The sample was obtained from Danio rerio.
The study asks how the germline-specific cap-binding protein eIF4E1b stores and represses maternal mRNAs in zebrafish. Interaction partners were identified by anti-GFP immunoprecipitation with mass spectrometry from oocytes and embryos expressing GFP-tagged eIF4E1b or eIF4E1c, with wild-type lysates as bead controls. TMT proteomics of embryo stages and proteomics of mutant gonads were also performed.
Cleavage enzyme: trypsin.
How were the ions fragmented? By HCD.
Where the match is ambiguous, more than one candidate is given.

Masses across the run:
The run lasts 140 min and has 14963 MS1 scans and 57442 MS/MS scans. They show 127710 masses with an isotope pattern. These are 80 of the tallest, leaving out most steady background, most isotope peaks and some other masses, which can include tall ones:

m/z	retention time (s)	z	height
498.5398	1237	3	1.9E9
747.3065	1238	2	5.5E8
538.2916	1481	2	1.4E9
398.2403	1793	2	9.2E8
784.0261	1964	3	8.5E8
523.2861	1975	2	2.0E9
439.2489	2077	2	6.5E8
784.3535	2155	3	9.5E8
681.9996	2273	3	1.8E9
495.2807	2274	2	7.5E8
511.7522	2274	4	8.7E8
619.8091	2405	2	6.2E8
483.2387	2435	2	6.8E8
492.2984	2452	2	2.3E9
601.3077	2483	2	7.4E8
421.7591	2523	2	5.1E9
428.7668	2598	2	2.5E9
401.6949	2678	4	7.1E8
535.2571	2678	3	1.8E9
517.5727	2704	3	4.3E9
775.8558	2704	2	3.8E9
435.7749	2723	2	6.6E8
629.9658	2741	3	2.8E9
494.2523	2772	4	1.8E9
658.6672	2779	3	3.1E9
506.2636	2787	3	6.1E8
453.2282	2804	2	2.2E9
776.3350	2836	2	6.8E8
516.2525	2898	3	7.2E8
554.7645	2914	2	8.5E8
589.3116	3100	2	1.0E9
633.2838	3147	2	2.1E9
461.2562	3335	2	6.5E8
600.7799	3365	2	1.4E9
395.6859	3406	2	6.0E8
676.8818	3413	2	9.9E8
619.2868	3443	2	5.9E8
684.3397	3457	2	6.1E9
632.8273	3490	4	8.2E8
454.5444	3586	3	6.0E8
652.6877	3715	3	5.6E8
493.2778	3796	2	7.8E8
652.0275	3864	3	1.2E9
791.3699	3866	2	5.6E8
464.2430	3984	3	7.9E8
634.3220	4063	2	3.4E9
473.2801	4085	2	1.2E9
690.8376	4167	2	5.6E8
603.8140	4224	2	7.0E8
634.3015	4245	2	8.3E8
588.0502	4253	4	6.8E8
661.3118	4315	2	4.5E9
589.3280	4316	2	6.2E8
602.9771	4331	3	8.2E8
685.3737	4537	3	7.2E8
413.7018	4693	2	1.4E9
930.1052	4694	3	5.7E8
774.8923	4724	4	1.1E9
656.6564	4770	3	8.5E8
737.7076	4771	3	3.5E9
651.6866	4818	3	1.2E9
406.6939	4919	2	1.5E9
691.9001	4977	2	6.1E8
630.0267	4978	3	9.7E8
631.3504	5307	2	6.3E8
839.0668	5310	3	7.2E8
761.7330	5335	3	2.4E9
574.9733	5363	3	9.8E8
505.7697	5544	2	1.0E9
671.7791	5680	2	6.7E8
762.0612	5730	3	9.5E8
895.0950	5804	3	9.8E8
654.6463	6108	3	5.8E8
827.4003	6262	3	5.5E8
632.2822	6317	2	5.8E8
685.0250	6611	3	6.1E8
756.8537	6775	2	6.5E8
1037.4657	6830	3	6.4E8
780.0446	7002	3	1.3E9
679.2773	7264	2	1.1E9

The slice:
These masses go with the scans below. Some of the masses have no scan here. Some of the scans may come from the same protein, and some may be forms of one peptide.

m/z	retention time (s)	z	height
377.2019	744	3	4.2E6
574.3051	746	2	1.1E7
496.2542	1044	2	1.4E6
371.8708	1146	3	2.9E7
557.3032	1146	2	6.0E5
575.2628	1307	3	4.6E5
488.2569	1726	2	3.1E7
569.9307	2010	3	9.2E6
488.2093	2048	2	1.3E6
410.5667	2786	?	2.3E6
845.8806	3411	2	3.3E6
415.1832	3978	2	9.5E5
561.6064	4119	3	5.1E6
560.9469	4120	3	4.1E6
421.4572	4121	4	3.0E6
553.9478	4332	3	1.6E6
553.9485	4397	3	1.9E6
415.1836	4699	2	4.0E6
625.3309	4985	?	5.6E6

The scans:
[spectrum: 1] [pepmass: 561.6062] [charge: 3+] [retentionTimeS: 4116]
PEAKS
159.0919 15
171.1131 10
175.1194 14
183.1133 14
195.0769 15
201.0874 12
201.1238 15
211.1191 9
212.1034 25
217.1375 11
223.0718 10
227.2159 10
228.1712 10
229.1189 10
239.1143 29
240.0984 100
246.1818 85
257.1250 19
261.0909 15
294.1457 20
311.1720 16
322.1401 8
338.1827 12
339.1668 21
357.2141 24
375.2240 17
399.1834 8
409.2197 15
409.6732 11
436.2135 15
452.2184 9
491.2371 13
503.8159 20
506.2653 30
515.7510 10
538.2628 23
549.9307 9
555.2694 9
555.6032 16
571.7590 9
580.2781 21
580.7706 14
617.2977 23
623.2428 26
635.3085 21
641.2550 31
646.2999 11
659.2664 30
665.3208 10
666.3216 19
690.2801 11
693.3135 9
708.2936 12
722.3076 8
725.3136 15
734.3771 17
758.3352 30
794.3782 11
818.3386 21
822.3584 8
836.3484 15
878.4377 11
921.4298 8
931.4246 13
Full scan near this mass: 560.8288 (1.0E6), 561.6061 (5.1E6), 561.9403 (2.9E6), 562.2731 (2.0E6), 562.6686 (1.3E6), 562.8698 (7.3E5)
Peak assignments:
246.18  y2 +VK
375.22  y3 +E
506.27  y4 +M
659.27  y5 +E[Cation:Al]
758.34  y6 +V
436.21  y7²⁺ +L
257.13  b2 +QQ
228.17  y2-H2O
357.21  y3-H2O
641.26  y5-H2O
491.24  y8-H2O²⁺
555.27  y9-H2O²⁺
239.11  b2-H2O
240.10  b2-NH3
338.18  b3-H2O
339.17  b3-NH3
409.22  b4-H2O
538.26  b5-H2O
666.32  b6-H2O
794.38  b7-H2O
555.60  precursor-H2O³⁺
171.11  internal-VA
201.09  internal-AE
201.12  internal-EV-CO
229.12  internal-EV
261.09  internal-ME
Ranking:
1) QQVAEQQLVEMEVK with an aluminium ion in place of three protons (+23.958 Da) (unlocalised) [90%]

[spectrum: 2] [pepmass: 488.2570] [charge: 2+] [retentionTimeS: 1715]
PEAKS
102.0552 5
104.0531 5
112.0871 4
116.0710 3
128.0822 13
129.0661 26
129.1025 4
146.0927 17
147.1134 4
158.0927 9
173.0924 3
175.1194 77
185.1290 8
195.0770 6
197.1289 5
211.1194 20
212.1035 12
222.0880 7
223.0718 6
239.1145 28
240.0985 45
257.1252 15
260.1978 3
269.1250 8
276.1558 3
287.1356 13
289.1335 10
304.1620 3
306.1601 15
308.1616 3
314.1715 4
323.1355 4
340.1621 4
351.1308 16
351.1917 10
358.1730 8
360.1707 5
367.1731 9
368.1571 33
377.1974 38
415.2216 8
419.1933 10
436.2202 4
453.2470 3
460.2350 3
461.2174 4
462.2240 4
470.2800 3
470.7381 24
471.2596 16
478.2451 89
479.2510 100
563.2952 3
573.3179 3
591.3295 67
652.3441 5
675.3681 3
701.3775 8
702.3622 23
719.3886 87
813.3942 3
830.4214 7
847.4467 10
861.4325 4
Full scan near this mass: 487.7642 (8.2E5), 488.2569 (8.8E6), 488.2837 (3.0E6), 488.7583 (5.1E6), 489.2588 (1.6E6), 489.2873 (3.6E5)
Peak assignments:
175.12  y1 +R
306.16  y2 +M
377.20  y3 +A
478.25  y4 +T
591.33  y5 +L
719.39  y6 +Q
847.45  y7 +Q
257.13  b2 +QQ
158.09  y1-NH3
289.13  y2-NH3
360.17  y3-NH3
460.24  y4-H2O
461.22  y4-NH3
573.32  y5-H2O
701.38  y6-H2O
702.36  y6-NH3
351.19  y6-H2O²⁺
830.42  y7-NH3
415.22  y7-H2O²⁺
239.11  b2-H2O
240.10  b2-NH3
367.17  b3-H2O
368.16  b3-NH3
652.34  b6-H2O
479.25  precursor-H2O²⁺
173.09  internal-TA
471.26  internal-QQLT
104.05  imm(M)
112.09  imm(R-NH3)
Ranking:
1) QQQLTAMR [99%]

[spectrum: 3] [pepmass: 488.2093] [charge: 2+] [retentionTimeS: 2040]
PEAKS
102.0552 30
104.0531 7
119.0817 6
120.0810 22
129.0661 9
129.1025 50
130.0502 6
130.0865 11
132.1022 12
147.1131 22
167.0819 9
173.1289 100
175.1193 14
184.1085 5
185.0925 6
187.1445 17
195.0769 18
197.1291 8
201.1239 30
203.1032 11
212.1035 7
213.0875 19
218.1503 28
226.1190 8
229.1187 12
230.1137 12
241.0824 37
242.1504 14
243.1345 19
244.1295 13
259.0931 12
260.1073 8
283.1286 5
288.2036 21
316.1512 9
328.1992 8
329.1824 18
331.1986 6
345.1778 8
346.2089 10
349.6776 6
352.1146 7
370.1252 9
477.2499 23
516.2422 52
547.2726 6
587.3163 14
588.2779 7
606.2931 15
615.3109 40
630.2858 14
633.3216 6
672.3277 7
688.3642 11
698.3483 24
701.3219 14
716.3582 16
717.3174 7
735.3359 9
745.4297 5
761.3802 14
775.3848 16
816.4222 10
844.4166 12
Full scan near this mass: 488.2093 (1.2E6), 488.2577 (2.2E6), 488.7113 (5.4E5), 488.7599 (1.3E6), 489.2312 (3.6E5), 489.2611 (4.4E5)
Peak assignments:
147.11  y1 +K
218.15  y2 +A
346.21  y3 +Q
477.25  y4 +M
606.29  y5 +E
735.34  y6 +E
241.08  b2 +[Gln->pyro-Glu]-QE
370.13  b3 +E
129.10  y1-H2O
130.09  y1-NH3
201.12  y2-NH3
328.20  y3-H2O
329.18  y3-NH3
588.28  y5-H2O
352.11  b3-H2O
213.09  a2
102.06  imm(E)
104.05  imm(M)
Ranking:
1) [Gln->pyro-Glu]-QEEEMQAK [99%]

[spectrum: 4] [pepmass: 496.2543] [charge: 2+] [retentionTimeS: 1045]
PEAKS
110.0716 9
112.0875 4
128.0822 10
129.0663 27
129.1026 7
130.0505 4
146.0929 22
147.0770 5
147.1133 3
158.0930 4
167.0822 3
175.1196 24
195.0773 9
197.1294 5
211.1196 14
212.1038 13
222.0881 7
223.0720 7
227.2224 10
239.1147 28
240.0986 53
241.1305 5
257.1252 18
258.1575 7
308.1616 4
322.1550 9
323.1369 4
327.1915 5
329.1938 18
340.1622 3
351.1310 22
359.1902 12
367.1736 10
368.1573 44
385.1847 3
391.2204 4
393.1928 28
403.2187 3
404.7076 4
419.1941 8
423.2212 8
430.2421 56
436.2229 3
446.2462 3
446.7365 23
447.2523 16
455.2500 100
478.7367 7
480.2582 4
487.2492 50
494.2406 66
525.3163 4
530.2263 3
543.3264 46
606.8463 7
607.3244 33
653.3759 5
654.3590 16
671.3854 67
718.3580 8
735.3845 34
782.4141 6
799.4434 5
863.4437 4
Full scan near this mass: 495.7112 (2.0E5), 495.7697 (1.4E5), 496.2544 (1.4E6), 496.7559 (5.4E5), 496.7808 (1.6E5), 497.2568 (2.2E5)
Relative to scan 2, the neutral mass is about 15.99 Da heavier. Shared peaks include scan 2's b2 and y1. Moved by the same mass: that scan's y2 to 322.16, y3 to 393.19, y4 to 494.24, y5 to 607.32, y6 to 735.38.
Peak assignments:
175.12  y1 +R
322.16  y2 +M[Oxidation]
393.19  y3 +A
494.24  y4 +T
607.32  y5 +L
735.38  y6 +Q
863.44  y7 +Q
257.13  b2 +QQ
385.18  b3 +Q
158.09  y1-NH3
258.16  y2-CH4SO
329.19  y3-CH4SO
430.24  y4-CH4SO
543.33  y5-CH4SO
671.39  y6-CH4SO
718.36  y6-NH3
359.19  y6-H2O²⁺
799.44  y7-CH4SO
423.22  y7-H2O²⁺
239.11  b2-H2O
240.10  b2-NH3
367.17  b3-H2O
368.16  b3-NH3
480.26  b4-H2O
487.25  precursor-H2O²⁺
112.09  imm(R-NH3)
Ranking:
1) QQQLTAM[Oxidation]R [99%]

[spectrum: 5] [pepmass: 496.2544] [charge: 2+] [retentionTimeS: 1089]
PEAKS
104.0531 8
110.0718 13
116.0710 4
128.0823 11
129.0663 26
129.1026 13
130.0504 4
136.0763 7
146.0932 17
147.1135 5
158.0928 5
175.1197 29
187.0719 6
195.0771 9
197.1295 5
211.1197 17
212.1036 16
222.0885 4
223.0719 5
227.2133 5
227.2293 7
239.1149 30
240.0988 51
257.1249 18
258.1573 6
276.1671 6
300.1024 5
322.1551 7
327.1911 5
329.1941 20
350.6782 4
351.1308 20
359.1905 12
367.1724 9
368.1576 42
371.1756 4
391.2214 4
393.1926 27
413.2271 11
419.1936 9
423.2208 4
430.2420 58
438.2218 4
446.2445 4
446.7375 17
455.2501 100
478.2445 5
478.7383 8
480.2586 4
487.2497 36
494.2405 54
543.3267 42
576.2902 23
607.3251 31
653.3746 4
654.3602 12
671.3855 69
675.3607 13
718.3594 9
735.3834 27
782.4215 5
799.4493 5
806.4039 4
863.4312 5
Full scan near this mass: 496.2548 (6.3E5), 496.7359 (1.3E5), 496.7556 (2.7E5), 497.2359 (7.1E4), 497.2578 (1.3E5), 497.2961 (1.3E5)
Same precursor as scan 4. Recurring here: scan 4's b2, y1, y2, y3, y4, y5 and y6.
Peak assignments:
175.12  y1 +R
322.16  y2 +M[Oxidation]
393.19  y3 +A
494.24  y4 +T
607.33  y5 +L
735.38  y6 +Q
257.12  b2 +QQ
158.09  y1-NH3
258.16  y2-CH4SO
329.19  y3-CH4SO
430.24  y4-CH4SO
543.33  y5-CH4SO
671.39  y6-CH4SO
718.36  y6-NH3
359.19  y6-H2O²⁺
799.45  y7-CH4SO
423.22  y7-H2O²⁺
239.11  b2-H2O
240.10  b2-NH3
367.17  b3-H2O
368.16  b3-NH3
480.26  b4-H2O
487.25  precursor-H2O²⁺
104.05  imm(M)
Ranking:
1) QQQLTAM[Oxidation]R [99%]

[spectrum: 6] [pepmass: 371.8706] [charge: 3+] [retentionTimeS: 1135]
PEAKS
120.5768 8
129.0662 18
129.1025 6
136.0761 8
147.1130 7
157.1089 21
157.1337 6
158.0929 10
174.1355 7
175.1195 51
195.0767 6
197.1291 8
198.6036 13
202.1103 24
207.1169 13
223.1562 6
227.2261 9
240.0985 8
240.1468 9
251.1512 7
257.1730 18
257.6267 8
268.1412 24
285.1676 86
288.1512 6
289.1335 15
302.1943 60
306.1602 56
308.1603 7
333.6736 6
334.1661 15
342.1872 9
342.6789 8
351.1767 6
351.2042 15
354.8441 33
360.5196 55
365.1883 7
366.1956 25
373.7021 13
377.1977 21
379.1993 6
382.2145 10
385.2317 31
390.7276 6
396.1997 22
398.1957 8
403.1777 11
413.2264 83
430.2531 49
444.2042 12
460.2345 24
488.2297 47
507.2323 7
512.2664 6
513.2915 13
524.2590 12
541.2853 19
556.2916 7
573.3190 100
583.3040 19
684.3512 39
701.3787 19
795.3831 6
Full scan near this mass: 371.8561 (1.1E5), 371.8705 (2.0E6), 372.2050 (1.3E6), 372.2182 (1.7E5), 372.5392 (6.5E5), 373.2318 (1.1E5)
Relative to scan 2, this peptide measures about 138.09 Da heavier. Recurring here: scan 2's y1, y2 and y3.
Peak assignments:
175.12  y1 +R
306.16  y2 +M
377.20  y3 +A
460.23  y4 +T[Dehydrated]
573.32  y5 +L
701.38  y6 +Q
285.17  b2 +RQ
413.23  b3 +Q
207.12  b3²⁺
541.29  b4 +Q
157.11  y1-H2O
158.09  y1-NH3
288.15  y2-H2O
289.13  y2-NH3
556.29  y5-NH3
684.35  y6-NH3
342.19  y6-H2O²⁺
342.68  y6-NH3²⁺
268.14  b2-NH3
396.20  b3-NH3
198.60  b3-NH3²⁺
524.26  b4-NH3
257.17  a2
385.23  a3
513.29  a4
366.20  precursor-NH3³⁺
197.13  internal-LT[Dehydrated]
Ranking:
1) RQQQLT[Dehydrated]AMR [90%]

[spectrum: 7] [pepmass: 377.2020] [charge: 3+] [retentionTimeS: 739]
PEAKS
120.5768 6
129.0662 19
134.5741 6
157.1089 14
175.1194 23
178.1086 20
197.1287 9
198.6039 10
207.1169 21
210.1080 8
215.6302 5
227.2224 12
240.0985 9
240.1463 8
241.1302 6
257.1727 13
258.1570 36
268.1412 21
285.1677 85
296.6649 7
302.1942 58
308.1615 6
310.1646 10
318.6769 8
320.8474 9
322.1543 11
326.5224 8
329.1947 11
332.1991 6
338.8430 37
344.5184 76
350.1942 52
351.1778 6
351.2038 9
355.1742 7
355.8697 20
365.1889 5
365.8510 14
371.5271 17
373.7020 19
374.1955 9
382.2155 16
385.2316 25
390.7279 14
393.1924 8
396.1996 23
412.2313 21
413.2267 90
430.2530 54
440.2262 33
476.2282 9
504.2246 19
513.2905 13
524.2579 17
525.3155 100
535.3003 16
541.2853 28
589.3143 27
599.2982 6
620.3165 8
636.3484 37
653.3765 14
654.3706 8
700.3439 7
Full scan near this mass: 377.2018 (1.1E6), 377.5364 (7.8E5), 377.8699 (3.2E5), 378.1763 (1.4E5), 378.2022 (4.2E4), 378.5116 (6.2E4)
Relative to scan 6, the neutral mass is about 15.99 Da heavier. Recurring here: that scan's b2, b3, b3²⁺, b4 and y1. Shifted by that mass: scan 6's y2 to 322.15, y3 to 393.19, y4 to 476.23, y5 to 589.31.
Peak assignments:
175.12  y1 +R
322.15  y2 +M[Oxidation]
393.19  y3 +A
476.23  y4 +T[Dehydrated]
589.31  y5 +L
285.17  b2 +RQ
413.23  b3 +Q
207.12  b3²⁺
541.29  b4 +Q
654.37  b5 +L
157.11  y1-H2O
258.16  y2-CH4SO
329.19  y3-CH4SO
412.23  y4-CH4SO
525.32  y5-CH4SO
653.38  y6-CH4SO
700.34  y6-NH3
268.14  b2-NH3
134.57  b2-NH3²⁺
396.20  b3-NH3
198.60  b3-NH3²⁺
524.26  b4-NH3
257.17  a2
385.23  a3
513.29  a4
355.87  precursor-CH4SO³⁺
371.53  precursor-NH3³⁺
Ranking:
1) RQQQLT[Dehydrated]AM[Oxidation]R [90%]

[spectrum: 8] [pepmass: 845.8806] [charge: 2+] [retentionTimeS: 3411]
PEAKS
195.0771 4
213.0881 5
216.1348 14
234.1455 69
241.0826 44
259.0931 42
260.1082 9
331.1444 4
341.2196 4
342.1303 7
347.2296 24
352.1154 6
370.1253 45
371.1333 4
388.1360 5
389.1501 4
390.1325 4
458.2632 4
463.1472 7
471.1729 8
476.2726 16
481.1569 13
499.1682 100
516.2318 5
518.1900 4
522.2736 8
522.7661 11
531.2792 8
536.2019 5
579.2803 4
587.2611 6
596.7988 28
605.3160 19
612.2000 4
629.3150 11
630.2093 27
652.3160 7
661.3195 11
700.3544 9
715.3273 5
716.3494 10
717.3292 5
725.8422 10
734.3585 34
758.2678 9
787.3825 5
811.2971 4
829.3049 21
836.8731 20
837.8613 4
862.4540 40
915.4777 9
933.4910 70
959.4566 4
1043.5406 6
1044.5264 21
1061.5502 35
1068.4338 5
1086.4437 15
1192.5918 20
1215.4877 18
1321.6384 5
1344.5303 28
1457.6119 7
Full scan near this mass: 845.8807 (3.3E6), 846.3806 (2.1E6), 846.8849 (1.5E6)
Relative to scan 3, the neutral mass is about 715.34 Da heavier. Shared peaks include that scan's b2 and b3. Moved by the same mass: scan 3's y1 to 862.45 (y7 here), y2 to 933.49 (y8 here), y3 to 1061.55 (y9 here), y4 to 1192.59 (y10 here), y5 to 1321.64 (y11 here).
Peak assignments:
234.15  y2 +SK
347.23  y3 +L
476.27  y4 +E
605.32  y5 +E
734.36  y6 +E
862.45  y7 +K
933.49  y8 +A
1061.55  y9 +Q
531.28  y9²⁺
1192.59  y10 +M
596.80  y10²⁺
1321.64  y11 +E
661.32  y11²⁺
725.84  y12²⁺ +E
241.08  b2 +[Gln->pyro-Glu]-QE
370.13  b3 +E
499.17  b4 +E
630.21  b5 +M
758.27  b6 +Q
829.30  b7 +A
1086.44  b9 +KE
1215.49  b10 +E
1344.53  b11 +E
1457.61  b12 +L
216.13  y2-H2O
458.26  y4-H2O
716.35  y6-H2O
717.33  y6-NH3
915.48  y8-H2O
1043.54  y9-H2O
1044.53  y9-NH3
522.27  y9-H2O²⁺
522.77  y9-NH3²⁺
652.32  y11-H2O²⁺
352.12  b3-H2O
481.16  b4-H2O
612.20  b5-H2O
811.30  b7-H2O
1068.43  b9-H2O
213.09  a2
342.13  a3
471.17  a4
836.87  precursor-H2O²⁺
259.09  internal-EE
260.11  internal-MQ
331.14  internal-MQA
388.14  internal-EEE
389.15  internal-EMQ
390.13  internal-EEM
516.23  internal-KEEE
518.19  internal-EEMQ
Ranking:
1) [Gln->pyro-Glu]-QEEEMQAKEEELSK [99%]

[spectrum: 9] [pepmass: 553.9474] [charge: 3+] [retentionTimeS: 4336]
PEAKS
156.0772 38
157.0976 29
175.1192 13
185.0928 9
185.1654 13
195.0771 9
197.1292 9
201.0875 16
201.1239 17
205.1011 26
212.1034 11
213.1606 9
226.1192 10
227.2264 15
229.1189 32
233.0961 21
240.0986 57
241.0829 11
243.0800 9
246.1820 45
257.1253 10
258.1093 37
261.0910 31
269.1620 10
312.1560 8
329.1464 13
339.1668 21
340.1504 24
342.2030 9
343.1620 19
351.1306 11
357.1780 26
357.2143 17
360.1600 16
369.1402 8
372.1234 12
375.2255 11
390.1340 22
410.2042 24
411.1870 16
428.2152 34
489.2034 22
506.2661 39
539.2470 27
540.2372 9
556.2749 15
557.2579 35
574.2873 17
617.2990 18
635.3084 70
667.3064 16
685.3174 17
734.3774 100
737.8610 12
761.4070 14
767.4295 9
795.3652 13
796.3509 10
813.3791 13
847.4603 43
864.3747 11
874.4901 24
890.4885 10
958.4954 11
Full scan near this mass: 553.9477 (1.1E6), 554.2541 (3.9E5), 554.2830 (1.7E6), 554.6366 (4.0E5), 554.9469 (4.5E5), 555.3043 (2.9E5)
Against scan 1, this peptide measures about 22.98 Da lighter. Recurring here: that scan's y2, y3 and y4.
Peak assignments:
246.18  y2 +VK
375.23  y3 +E
506.27  y4 +M
635.31  y5 +E
734.38  y6 +V
847.46  y7 +L
258.11  b2 +QQ[Deamidated]
357.18  b3 +V
428.22  b4 +A
557.26  b5 +E
685.32  b6 +Q
813.38  b7 +Q
357.21  y3-H2O
617.30  y5-H2O
958.50  y8-NH3
240.10  b2-H2O
241.08  b2-NH3
339.17  b3-H2O
340.15  b3-NH3
410.20  b4-H2O
411.19  b4-NH3
539.25  b5-H2O
540.24  b5-NH3
667.31  b6-H2O
795.37  b7-H2O
796.35  b7-NH3
185.17  internal-LV-CO
201.09  internal-AE
201.12  internal-Q[Deamidated]V-CO
213.16  internal-LV
229.12  internal-Q[Deamidated]V
233.10  internal-EM-CO
243.08  internal-EM-H2O
257.13  internal-QQ
261.09  internal-EM
329.15  internal-AEQ
342.20  internal-LVE
360.16  internal-VEM
372.12  internal-EME-H2O
390.13  internal-EME
489.20  internal-VEME
Ranking:
1) QQ[Deamidated]VAEQQLVEMEVK [80%]
2) Q[Deamidated]QVAEQQLVEMEVK [15%]

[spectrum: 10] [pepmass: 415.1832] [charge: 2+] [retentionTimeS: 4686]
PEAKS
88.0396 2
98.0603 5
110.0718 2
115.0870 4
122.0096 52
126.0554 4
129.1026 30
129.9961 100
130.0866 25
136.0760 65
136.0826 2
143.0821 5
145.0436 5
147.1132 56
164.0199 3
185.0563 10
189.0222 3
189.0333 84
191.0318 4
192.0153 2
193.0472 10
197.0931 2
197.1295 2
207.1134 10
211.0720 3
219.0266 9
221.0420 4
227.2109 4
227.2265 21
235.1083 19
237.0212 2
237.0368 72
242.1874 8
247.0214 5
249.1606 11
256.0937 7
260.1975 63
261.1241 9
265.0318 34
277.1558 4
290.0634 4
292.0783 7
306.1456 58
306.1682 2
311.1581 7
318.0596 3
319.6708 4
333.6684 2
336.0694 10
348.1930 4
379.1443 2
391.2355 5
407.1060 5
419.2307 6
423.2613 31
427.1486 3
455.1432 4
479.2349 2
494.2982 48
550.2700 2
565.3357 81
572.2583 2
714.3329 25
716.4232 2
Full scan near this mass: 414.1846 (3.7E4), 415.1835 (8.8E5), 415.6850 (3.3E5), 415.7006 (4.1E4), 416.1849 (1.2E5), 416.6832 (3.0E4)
Peak assignments:
147.11  y1 +K
260.20  y2 +L
423.26  y3 +Y
494.30  y4 +A
565.34  y5 +A
714.33  y6 +C[+45.9877]
265.03  b2 +N[+0.9840]C[+45.9877]
336.07  b3 +A
407.11  b4 +A
129.10  y1-H2O
130.09  y1-NH3
242.19  y2-H2O
247.02  b2-H2O
318.06  b3-H2O
88.04  a1
237.04  a2
115.09  internal-AA-CO
143.08  internal-AA
193.05  internal-C[+45.9877]A-CO
207.11  internal-AY-CO
221.04  internal-C[+45.9877]A
235.11  internal-AY
249.16  internal-YL-CO
277.16  internal-YL
292.08  internal-C[+45.9877]AA
306.15  internal-AAY
348.19  internal-AYL
419.23  internal-AAYL
455.14  internal-C[+45.9877]AAY
136.08  imm(Y)
Ranking:
1) N[+0.9840]C[+45.9877]AAYLK [90%]

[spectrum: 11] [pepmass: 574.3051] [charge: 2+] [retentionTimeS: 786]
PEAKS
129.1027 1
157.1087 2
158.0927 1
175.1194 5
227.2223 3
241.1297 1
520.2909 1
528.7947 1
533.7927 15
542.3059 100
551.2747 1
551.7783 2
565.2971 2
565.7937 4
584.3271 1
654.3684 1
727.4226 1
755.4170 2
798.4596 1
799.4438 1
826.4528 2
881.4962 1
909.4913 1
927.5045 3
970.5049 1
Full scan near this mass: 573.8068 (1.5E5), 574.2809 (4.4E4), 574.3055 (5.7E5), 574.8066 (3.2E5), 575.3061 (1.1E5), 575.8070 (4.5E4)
Peak assignments:
175.12  y1 +R
654.37  b5
755.42  b6 +T
826.45  b7 +A
157.11  y1-H2O
158.09  y1-NH3
799.44  y7-CH4SO
927.50  y8-CH4SO
909.49  b8-CH4SO
727.42  a6
798.46  a7
542.31  precursor-CH4SO²⁺
565.30  precursor-H2O²⁺
565.79  precursor-NH3²⁺
Ranking:
1) RQQQLTAM[Oxidation]R [90%]

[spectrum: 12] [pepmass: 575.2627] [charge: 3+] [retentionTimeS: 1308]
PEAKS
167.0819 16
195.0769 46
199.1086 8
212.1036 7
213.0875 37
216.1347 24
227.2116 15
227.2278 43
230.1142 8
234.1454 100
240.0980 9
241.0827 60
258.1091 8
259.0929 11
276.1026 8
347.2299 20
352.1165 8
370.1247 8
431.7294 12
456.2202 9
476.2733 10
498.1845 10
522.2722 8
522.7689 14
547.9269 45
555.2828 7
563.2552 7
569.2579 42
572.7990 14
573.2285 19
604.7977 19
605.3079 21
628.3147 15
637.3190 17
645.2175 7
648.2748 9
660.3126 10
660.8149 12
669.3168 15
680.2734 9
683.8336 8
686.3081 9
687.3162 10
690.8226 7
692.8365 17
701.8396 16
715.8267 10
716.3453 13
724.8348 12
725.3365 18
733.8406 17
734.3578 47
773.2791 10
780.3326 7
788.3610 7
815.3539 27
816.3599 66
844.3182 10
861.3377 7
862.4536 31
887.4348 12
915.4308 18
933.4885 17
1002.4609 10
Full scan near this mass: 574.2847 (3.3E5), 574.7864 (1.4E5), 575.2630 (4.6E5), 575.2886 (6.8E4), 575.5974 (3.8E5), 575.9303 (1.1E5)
Compared with scan 8, the neutral mass is about 33.02 Da heavier. The peaks in common include that scan's y2, y3, y4, y6, y7 and y8.
Peak assignments:
234.15  y2 +SK
347.23  y3 +L
476.27  y4 +E
734.36  y6 +EE
862.45  y7 +K
431.73  y7²⁺
933.49  y8 +A
604.80  y10²⁺ +M[Oxidation]Q
669.32  y11²⁺ +E
733.84  y12²⁺ +E
258.11  b2 +QE
216.13  y2-H2O
716.35  y6-H2O
522.27  y9-H2O²⁺
522.77  y9-NH3²⁺
572.80  y10-CH4SO²⁺
637.32  y11-CH4SO²⁺
660.31  y11-H2O²⁺
701.84  y12-CH4SO²⁺
724.83  y12-H2O²⁺
240.10  b2-H2O
241.08  b2-NH3
370.12  b3-NH3
498.18  b4-H2O
645.22  b5-H2O
773.28  b6-H2O
844.32  b7-H2O
680.27  b11-H2O²⁺
780.33  b13-H2O²⁺
230.11  a2
569.26  precursor-H2O³⁺
259.09  internal-EE
276.10  internal-M[Oxidation]Q
660.81  y11-H2O²⁺+i
725.34  y12-H2O²⁺+i
Ranking:
1) QEEEM[Oxidation]QAKEEELSK [99%]

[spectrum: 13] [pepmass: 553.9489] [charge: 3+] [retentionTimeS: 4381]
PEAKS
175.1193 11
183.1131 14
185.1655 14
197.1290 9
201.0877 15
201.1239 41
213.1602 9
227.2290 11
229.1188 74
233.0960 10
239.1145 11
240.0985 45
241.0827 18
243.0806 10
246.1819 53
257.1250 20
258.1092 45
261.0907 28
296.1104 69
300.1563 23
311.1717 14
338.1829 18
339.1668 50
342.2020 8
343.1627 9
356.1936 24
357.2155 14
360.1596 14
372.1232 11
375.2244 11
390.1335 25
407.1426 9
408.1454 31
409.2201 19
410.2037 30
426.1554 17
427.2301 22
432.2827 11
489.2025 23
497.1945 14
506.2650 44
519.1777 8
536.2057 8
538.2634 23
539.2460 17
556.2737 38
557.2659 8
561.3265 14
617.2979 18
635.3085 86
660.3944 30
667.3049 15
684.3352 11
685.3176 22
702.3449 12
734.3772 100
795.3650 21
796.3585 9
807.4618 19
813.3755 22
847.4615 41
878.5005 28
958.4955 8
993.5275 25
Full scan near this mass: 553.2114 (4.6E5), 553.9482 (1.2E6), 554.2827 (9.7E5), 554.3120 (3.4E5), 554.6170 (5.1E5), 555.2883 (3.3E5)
Compared with scan 1, the neutral mass is about 22.97 Da lighter. The peaks in common include scan 1's b2, y2, y3 and y4.
Peak assignments:
246.18  y2 +VK
375.22  y3 +E
506.27  y4 +M
635.31  y5 +E
734.38  y6 +V
847.46  y7 +L
257.13  b2 +QQ
356.19  b3 +V
427.23  b4 +A
556.27  b5 +E
685.32  b6 +Q[Deamidated]
813.38  b7 +Q
357.22  y3-H2O
958.50  y8-NH3
239.11  b2-H2O
240.10  b2-NH3
338.18  b3-H2O
339.17  b3-NH3
409.22  b4-H2O
410.20  b4-NH3
538.26  b5-H2O
539.25  b5-NH3
667.30  b6-H2O
795.37  b7-H2O
185.17  internal-LV-CO
201.09  internal-AE
201.12  internal-VE-CO
213.16  internal-LV
229.12  internal-VE
233.10  internal-EM-CO
243.08  internal-EM-H2O
258.11  internal-Q[Deamidated]Q
261.09  internal-EM
300.16  internal-VAE
342.20  internal-LVE
360.16  internal-VEM
372.12  internal-EME-H2O
390.13  internal-EME
489.20  internal-VEME
Ranking:
1) QQVAEQ[Deamidated]QLVEMEVK [80%]
2) QQVAEQQ[Deamidated]LVEMEVK [15%]

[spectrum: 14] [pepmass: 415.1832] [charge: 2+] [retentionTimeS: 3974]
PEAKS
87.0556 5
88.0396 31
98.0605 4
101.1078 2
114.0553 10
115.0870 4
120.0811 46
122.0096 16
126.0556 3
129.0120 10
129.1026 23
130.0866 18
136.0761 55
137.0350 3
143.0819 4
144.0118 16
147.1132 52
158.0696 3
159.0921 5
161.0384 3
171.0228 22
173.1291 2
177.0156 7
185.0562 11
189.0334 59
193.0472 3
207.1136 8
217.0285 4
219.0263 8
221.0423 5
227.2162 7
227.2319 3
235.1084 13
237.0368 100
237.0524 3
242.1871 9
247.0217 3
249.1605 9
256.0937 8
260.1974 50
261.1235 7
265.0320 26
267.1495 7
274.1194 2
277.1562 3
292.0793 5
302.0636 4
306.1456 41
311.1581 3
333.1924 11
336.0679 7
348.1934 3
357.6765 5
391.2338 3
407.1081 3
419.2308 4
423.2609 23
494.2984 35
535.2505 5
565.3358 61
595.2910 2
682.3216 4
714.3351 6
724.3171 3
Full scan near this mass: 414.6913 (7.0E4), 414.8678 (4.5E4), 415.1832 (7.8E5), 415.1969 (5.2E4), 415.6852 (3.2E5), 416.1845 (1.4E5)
The same precursor as scan 10, but 12 min earlier. The peaks in common include scan 10's b3, b4, y1, y2, y3, y4, y5 and y6.
Peak assignments:
147.11  y1 +K
260.20  y2 +L
423.26  y3 +Y
494.30  y4 +A
565.34  y5 +A
714.34  y6 +C[+45.9877]
265.03  b2 +N[+0.9840]C[+45.9877]
336.07  b3 +A
407.11  b4 +A
129.10  y1-H2O
130.09  y1-NH3
242.19  y2-H2O
247.02  b2-H2O
88.04  a1
237.04  a2
115.09  internal-AA-CO
143.08  internal-AA
193.05  internal-C[+45.9877]A-CO
207.11  internal-AY-CO
221.04  internal-C[+45.9877]A
235.11  internal-AY
249.16  internal-YL-CO
277.16  internal-YL
292.08  internal-C[+45.9877]AA
306.15  internal-AAY
348.19  internal-AYL
419.23  internal-AAYL
101.11  imm(K)
136.08  imm(Y)
Ranking:
1) N[+0.9840]C[+45.9877]AAYLK [90%]

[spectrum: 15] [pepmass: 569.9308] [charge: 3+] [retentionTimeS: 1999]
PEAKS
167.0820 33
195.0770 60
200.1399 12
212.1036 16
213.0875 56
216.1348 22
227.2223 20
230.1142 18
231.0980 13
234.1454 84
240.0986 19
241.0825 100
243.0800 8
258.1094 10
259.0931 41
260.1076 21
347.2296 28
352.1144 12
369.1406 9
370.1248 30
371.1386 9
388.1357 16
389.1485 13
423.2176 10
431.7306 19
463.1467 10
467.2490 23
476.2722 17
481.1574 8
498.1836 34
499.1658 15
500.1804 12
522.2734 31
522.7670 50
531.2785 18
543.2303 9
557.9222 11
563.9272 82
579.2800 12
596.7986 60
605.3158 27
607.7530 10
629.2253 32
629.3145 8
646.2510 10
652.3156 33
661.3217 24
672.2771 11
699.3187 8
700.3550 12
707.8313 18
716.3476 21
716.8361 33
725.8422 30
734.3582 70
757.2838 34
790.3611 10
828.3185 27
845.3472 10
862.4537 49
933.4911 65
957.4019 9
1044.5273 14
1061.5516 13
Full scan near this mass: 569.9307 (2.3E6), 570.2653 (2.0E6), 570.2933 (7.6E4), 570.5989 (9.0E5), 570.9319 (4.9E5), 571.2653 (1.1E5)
Relative to scan 12, this peptide measures about 16.00 Da lighter. The peaks in common include that scan's b2, y2, y3, y4, y6, y7, y7²⁺ and y8. Moved by the same mass, divided by the ion's charge: scan 12's y10²⁺ to 596.80, y11²⁺ to 661.32, y12²⁺ to 725.84.
Peak assignments:
234.15  y2 +SK
347.23  y3 +L
476.27  y4 +E
605.32  y5 +E
734.36  y6 +E
862.45  y7 +K
431.73  y7²⁺
933.49  y8 +A
467.25  y8²⁺
1061.55  y9 +Q
531.28  y9²⁺
596.80  y10²⁺ +M
661.32  y11²⁺ +E
725.84  y12²⁺ +E
790.36  y13²⁺ +E
258.11  b2 +QE
216.13  y2-H2O
716.35  y6-H2O
423.22  y7-NH3²⁺
1044.53  y9-NH3
522.27  y9-H2O²⁺
522.77  y9-NH3²⁺
652.32  y11-H2O²⁺
716.84  y12-H2O²⁺
240.10  b2-H2O
241.08  b2-NH3
369.14  b3-H2O
370.12  b3-NH3
498.18  b4-H2O
499.17  b4-NH3
629.23  b5-H2O
757.28  b6-H2O
828.32  b7-H2O
957.40  b8-NH3
543.23  b9-H2O²⁺
607.75  b10-H2O²⁺
672.28  b11-H2O²⁺
230.11  a2
563.93  precursor-H2O³⁺
200.14  internal-AK
231.10  internal-EE-CO
259.09  internal-EE
260.11  internal-MQ
371.14  internal-EMQ-H2O
388.14  internal-EEE
389.15  internal-EMQ
Ranking:
1) QEEEMQAKEEELSK [99%]

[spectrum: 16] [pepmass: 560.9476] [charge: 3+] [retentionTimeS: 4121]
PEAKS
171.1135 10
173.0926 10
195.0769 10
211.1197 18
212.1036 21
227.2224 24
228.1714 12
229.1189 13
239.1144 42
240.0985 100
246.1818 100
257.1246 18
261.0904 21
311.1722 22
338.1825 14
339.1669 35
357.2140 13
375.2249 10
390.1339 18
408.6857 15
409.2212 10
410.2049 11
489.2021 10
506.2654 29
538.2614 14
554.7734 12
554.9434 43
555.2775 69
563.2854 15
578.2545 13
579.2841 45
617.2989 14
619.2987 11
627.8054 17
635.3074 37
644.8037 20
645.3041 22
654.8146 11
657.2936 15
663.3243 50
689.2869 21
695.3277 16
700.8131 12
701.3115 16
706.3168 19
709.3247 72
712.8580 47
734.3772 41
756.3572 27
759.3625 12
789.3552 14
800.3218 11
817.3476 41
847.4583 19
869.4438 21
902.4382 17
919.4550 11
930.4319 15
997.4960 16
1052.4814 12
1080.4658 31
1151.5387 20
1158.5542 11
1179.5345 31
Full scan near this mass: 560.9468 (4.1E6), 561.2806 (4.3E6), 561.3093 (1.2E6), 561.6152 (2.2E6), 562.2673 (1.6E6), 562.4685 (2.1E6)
Relative to scan 1, this peptide measures about 1.98 Da lighter. The peaks in common include scan 1's b2, y2, y3 and y4. Shifted by that mass: that scan's y5 to 657.29, y6 to 756.36.
Peak assignments:
246.18  y2 +VK
375.22  y3 +E
506.27  y4 +M
657.29  y5 +E[Cation:Na]
756.36  y6 +V
869.44  y7 +L
997.50  y8 +Q
563.29  y9²⁺ +Q
627.81  y10²⁺ +E
663.32  y11²⁺ +A
712.86  y12²⁺ +V
257.12  b2 +QQ
228.17  y2-H2O
357.21  y3-H2O
554.77  y9-NH3²⁺
619.30  y10-NH3²⁺
654.81  y11-NH3²⁺
239.11  b2-H2O
240.10  b2-NH3
338.18  b3-H2O
339.17  b3-NH3
409.22  b4-H2O
410.20  b4-NH3
538.26  b5-H2O
554.94  precursor-H2O³⁺
555.28  precursor-NH3³⁺
171.11  internal-VA
229.12  internal-EV
261.09  internal-ME
Ranking:
1) QQVAEQQLVEMEVK, carrying a sodium ion in place of a proton (+21.982 Da) at an undetermined site [90%]

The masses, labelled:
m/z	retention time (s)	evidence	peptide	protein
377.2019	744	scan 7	RQQQLT[Dehydrated]AM[Oxidation]R	myh9b
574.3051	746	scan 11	RQQQLTAM[Oxidation]R	myh9b
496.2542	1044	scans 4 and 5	QQQLTAM[Oxidation]R	myh9b
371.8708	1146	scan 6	RQQQLT[Dehydrated]AMR	myh9b
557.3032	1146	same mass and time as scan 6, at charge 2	RQQQLT[Dehydrated]AMR	myh9b
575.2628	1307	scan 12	QEEEM[Oxidation]QAKEEELSK	myh9b
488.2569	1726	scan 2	QQQLTAMR	myh9b
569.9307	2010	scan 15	QEEEMQAKEEELSK	myh9b
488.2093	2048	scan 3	[Gln->pyro-Glu]-QEEEMQAK	myh9b
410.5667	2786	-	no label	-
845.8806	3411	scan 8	[Gln->pyro-Glu]-QEEEMQAKEEELSK	myh9b
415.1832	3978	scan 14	N[+0.9840]C[+45.9877]AAYLK	myh9b
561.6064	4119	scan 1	QQVAEQQLVEMEVK and an aluminium ion in place of three protons (+23.958 Da), position not fixed by the fragments	myh9b
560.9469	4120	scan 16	QQVAEQQLVEMEVK with a sodium ion in place of a proton (+21.982 Da); the site is not settled	myh9b
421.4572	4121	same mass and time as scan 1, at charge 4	QQVAEQQLVEMEVK with an aluminium ion in place of three protons (+23.958 Da); the site is not settled	myh9b
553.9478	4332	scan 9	QQ[Deamidated]VAEQQLVEMEVK (site uncertain)	myh9b
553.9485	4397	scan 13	QQVAEQ[Deamidated]QLVEMEVK (site uncertain)	myh9b
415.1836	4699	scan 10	N[+0.9840]C[+45.9877]AAYLK	myh9b
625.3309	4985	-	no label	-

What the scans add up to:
- Scans 1, 2, 3, 4, 5, 6, 7, 8, 9, 10, 11, 12, 13, 14, 15 and 16: 6 peptides of Myosin-9 isoform X1 (myh9b, A0AC58J082). These scans cover residues 805-813, 818-824, 846-859 and 864-877 of its 1960 residues.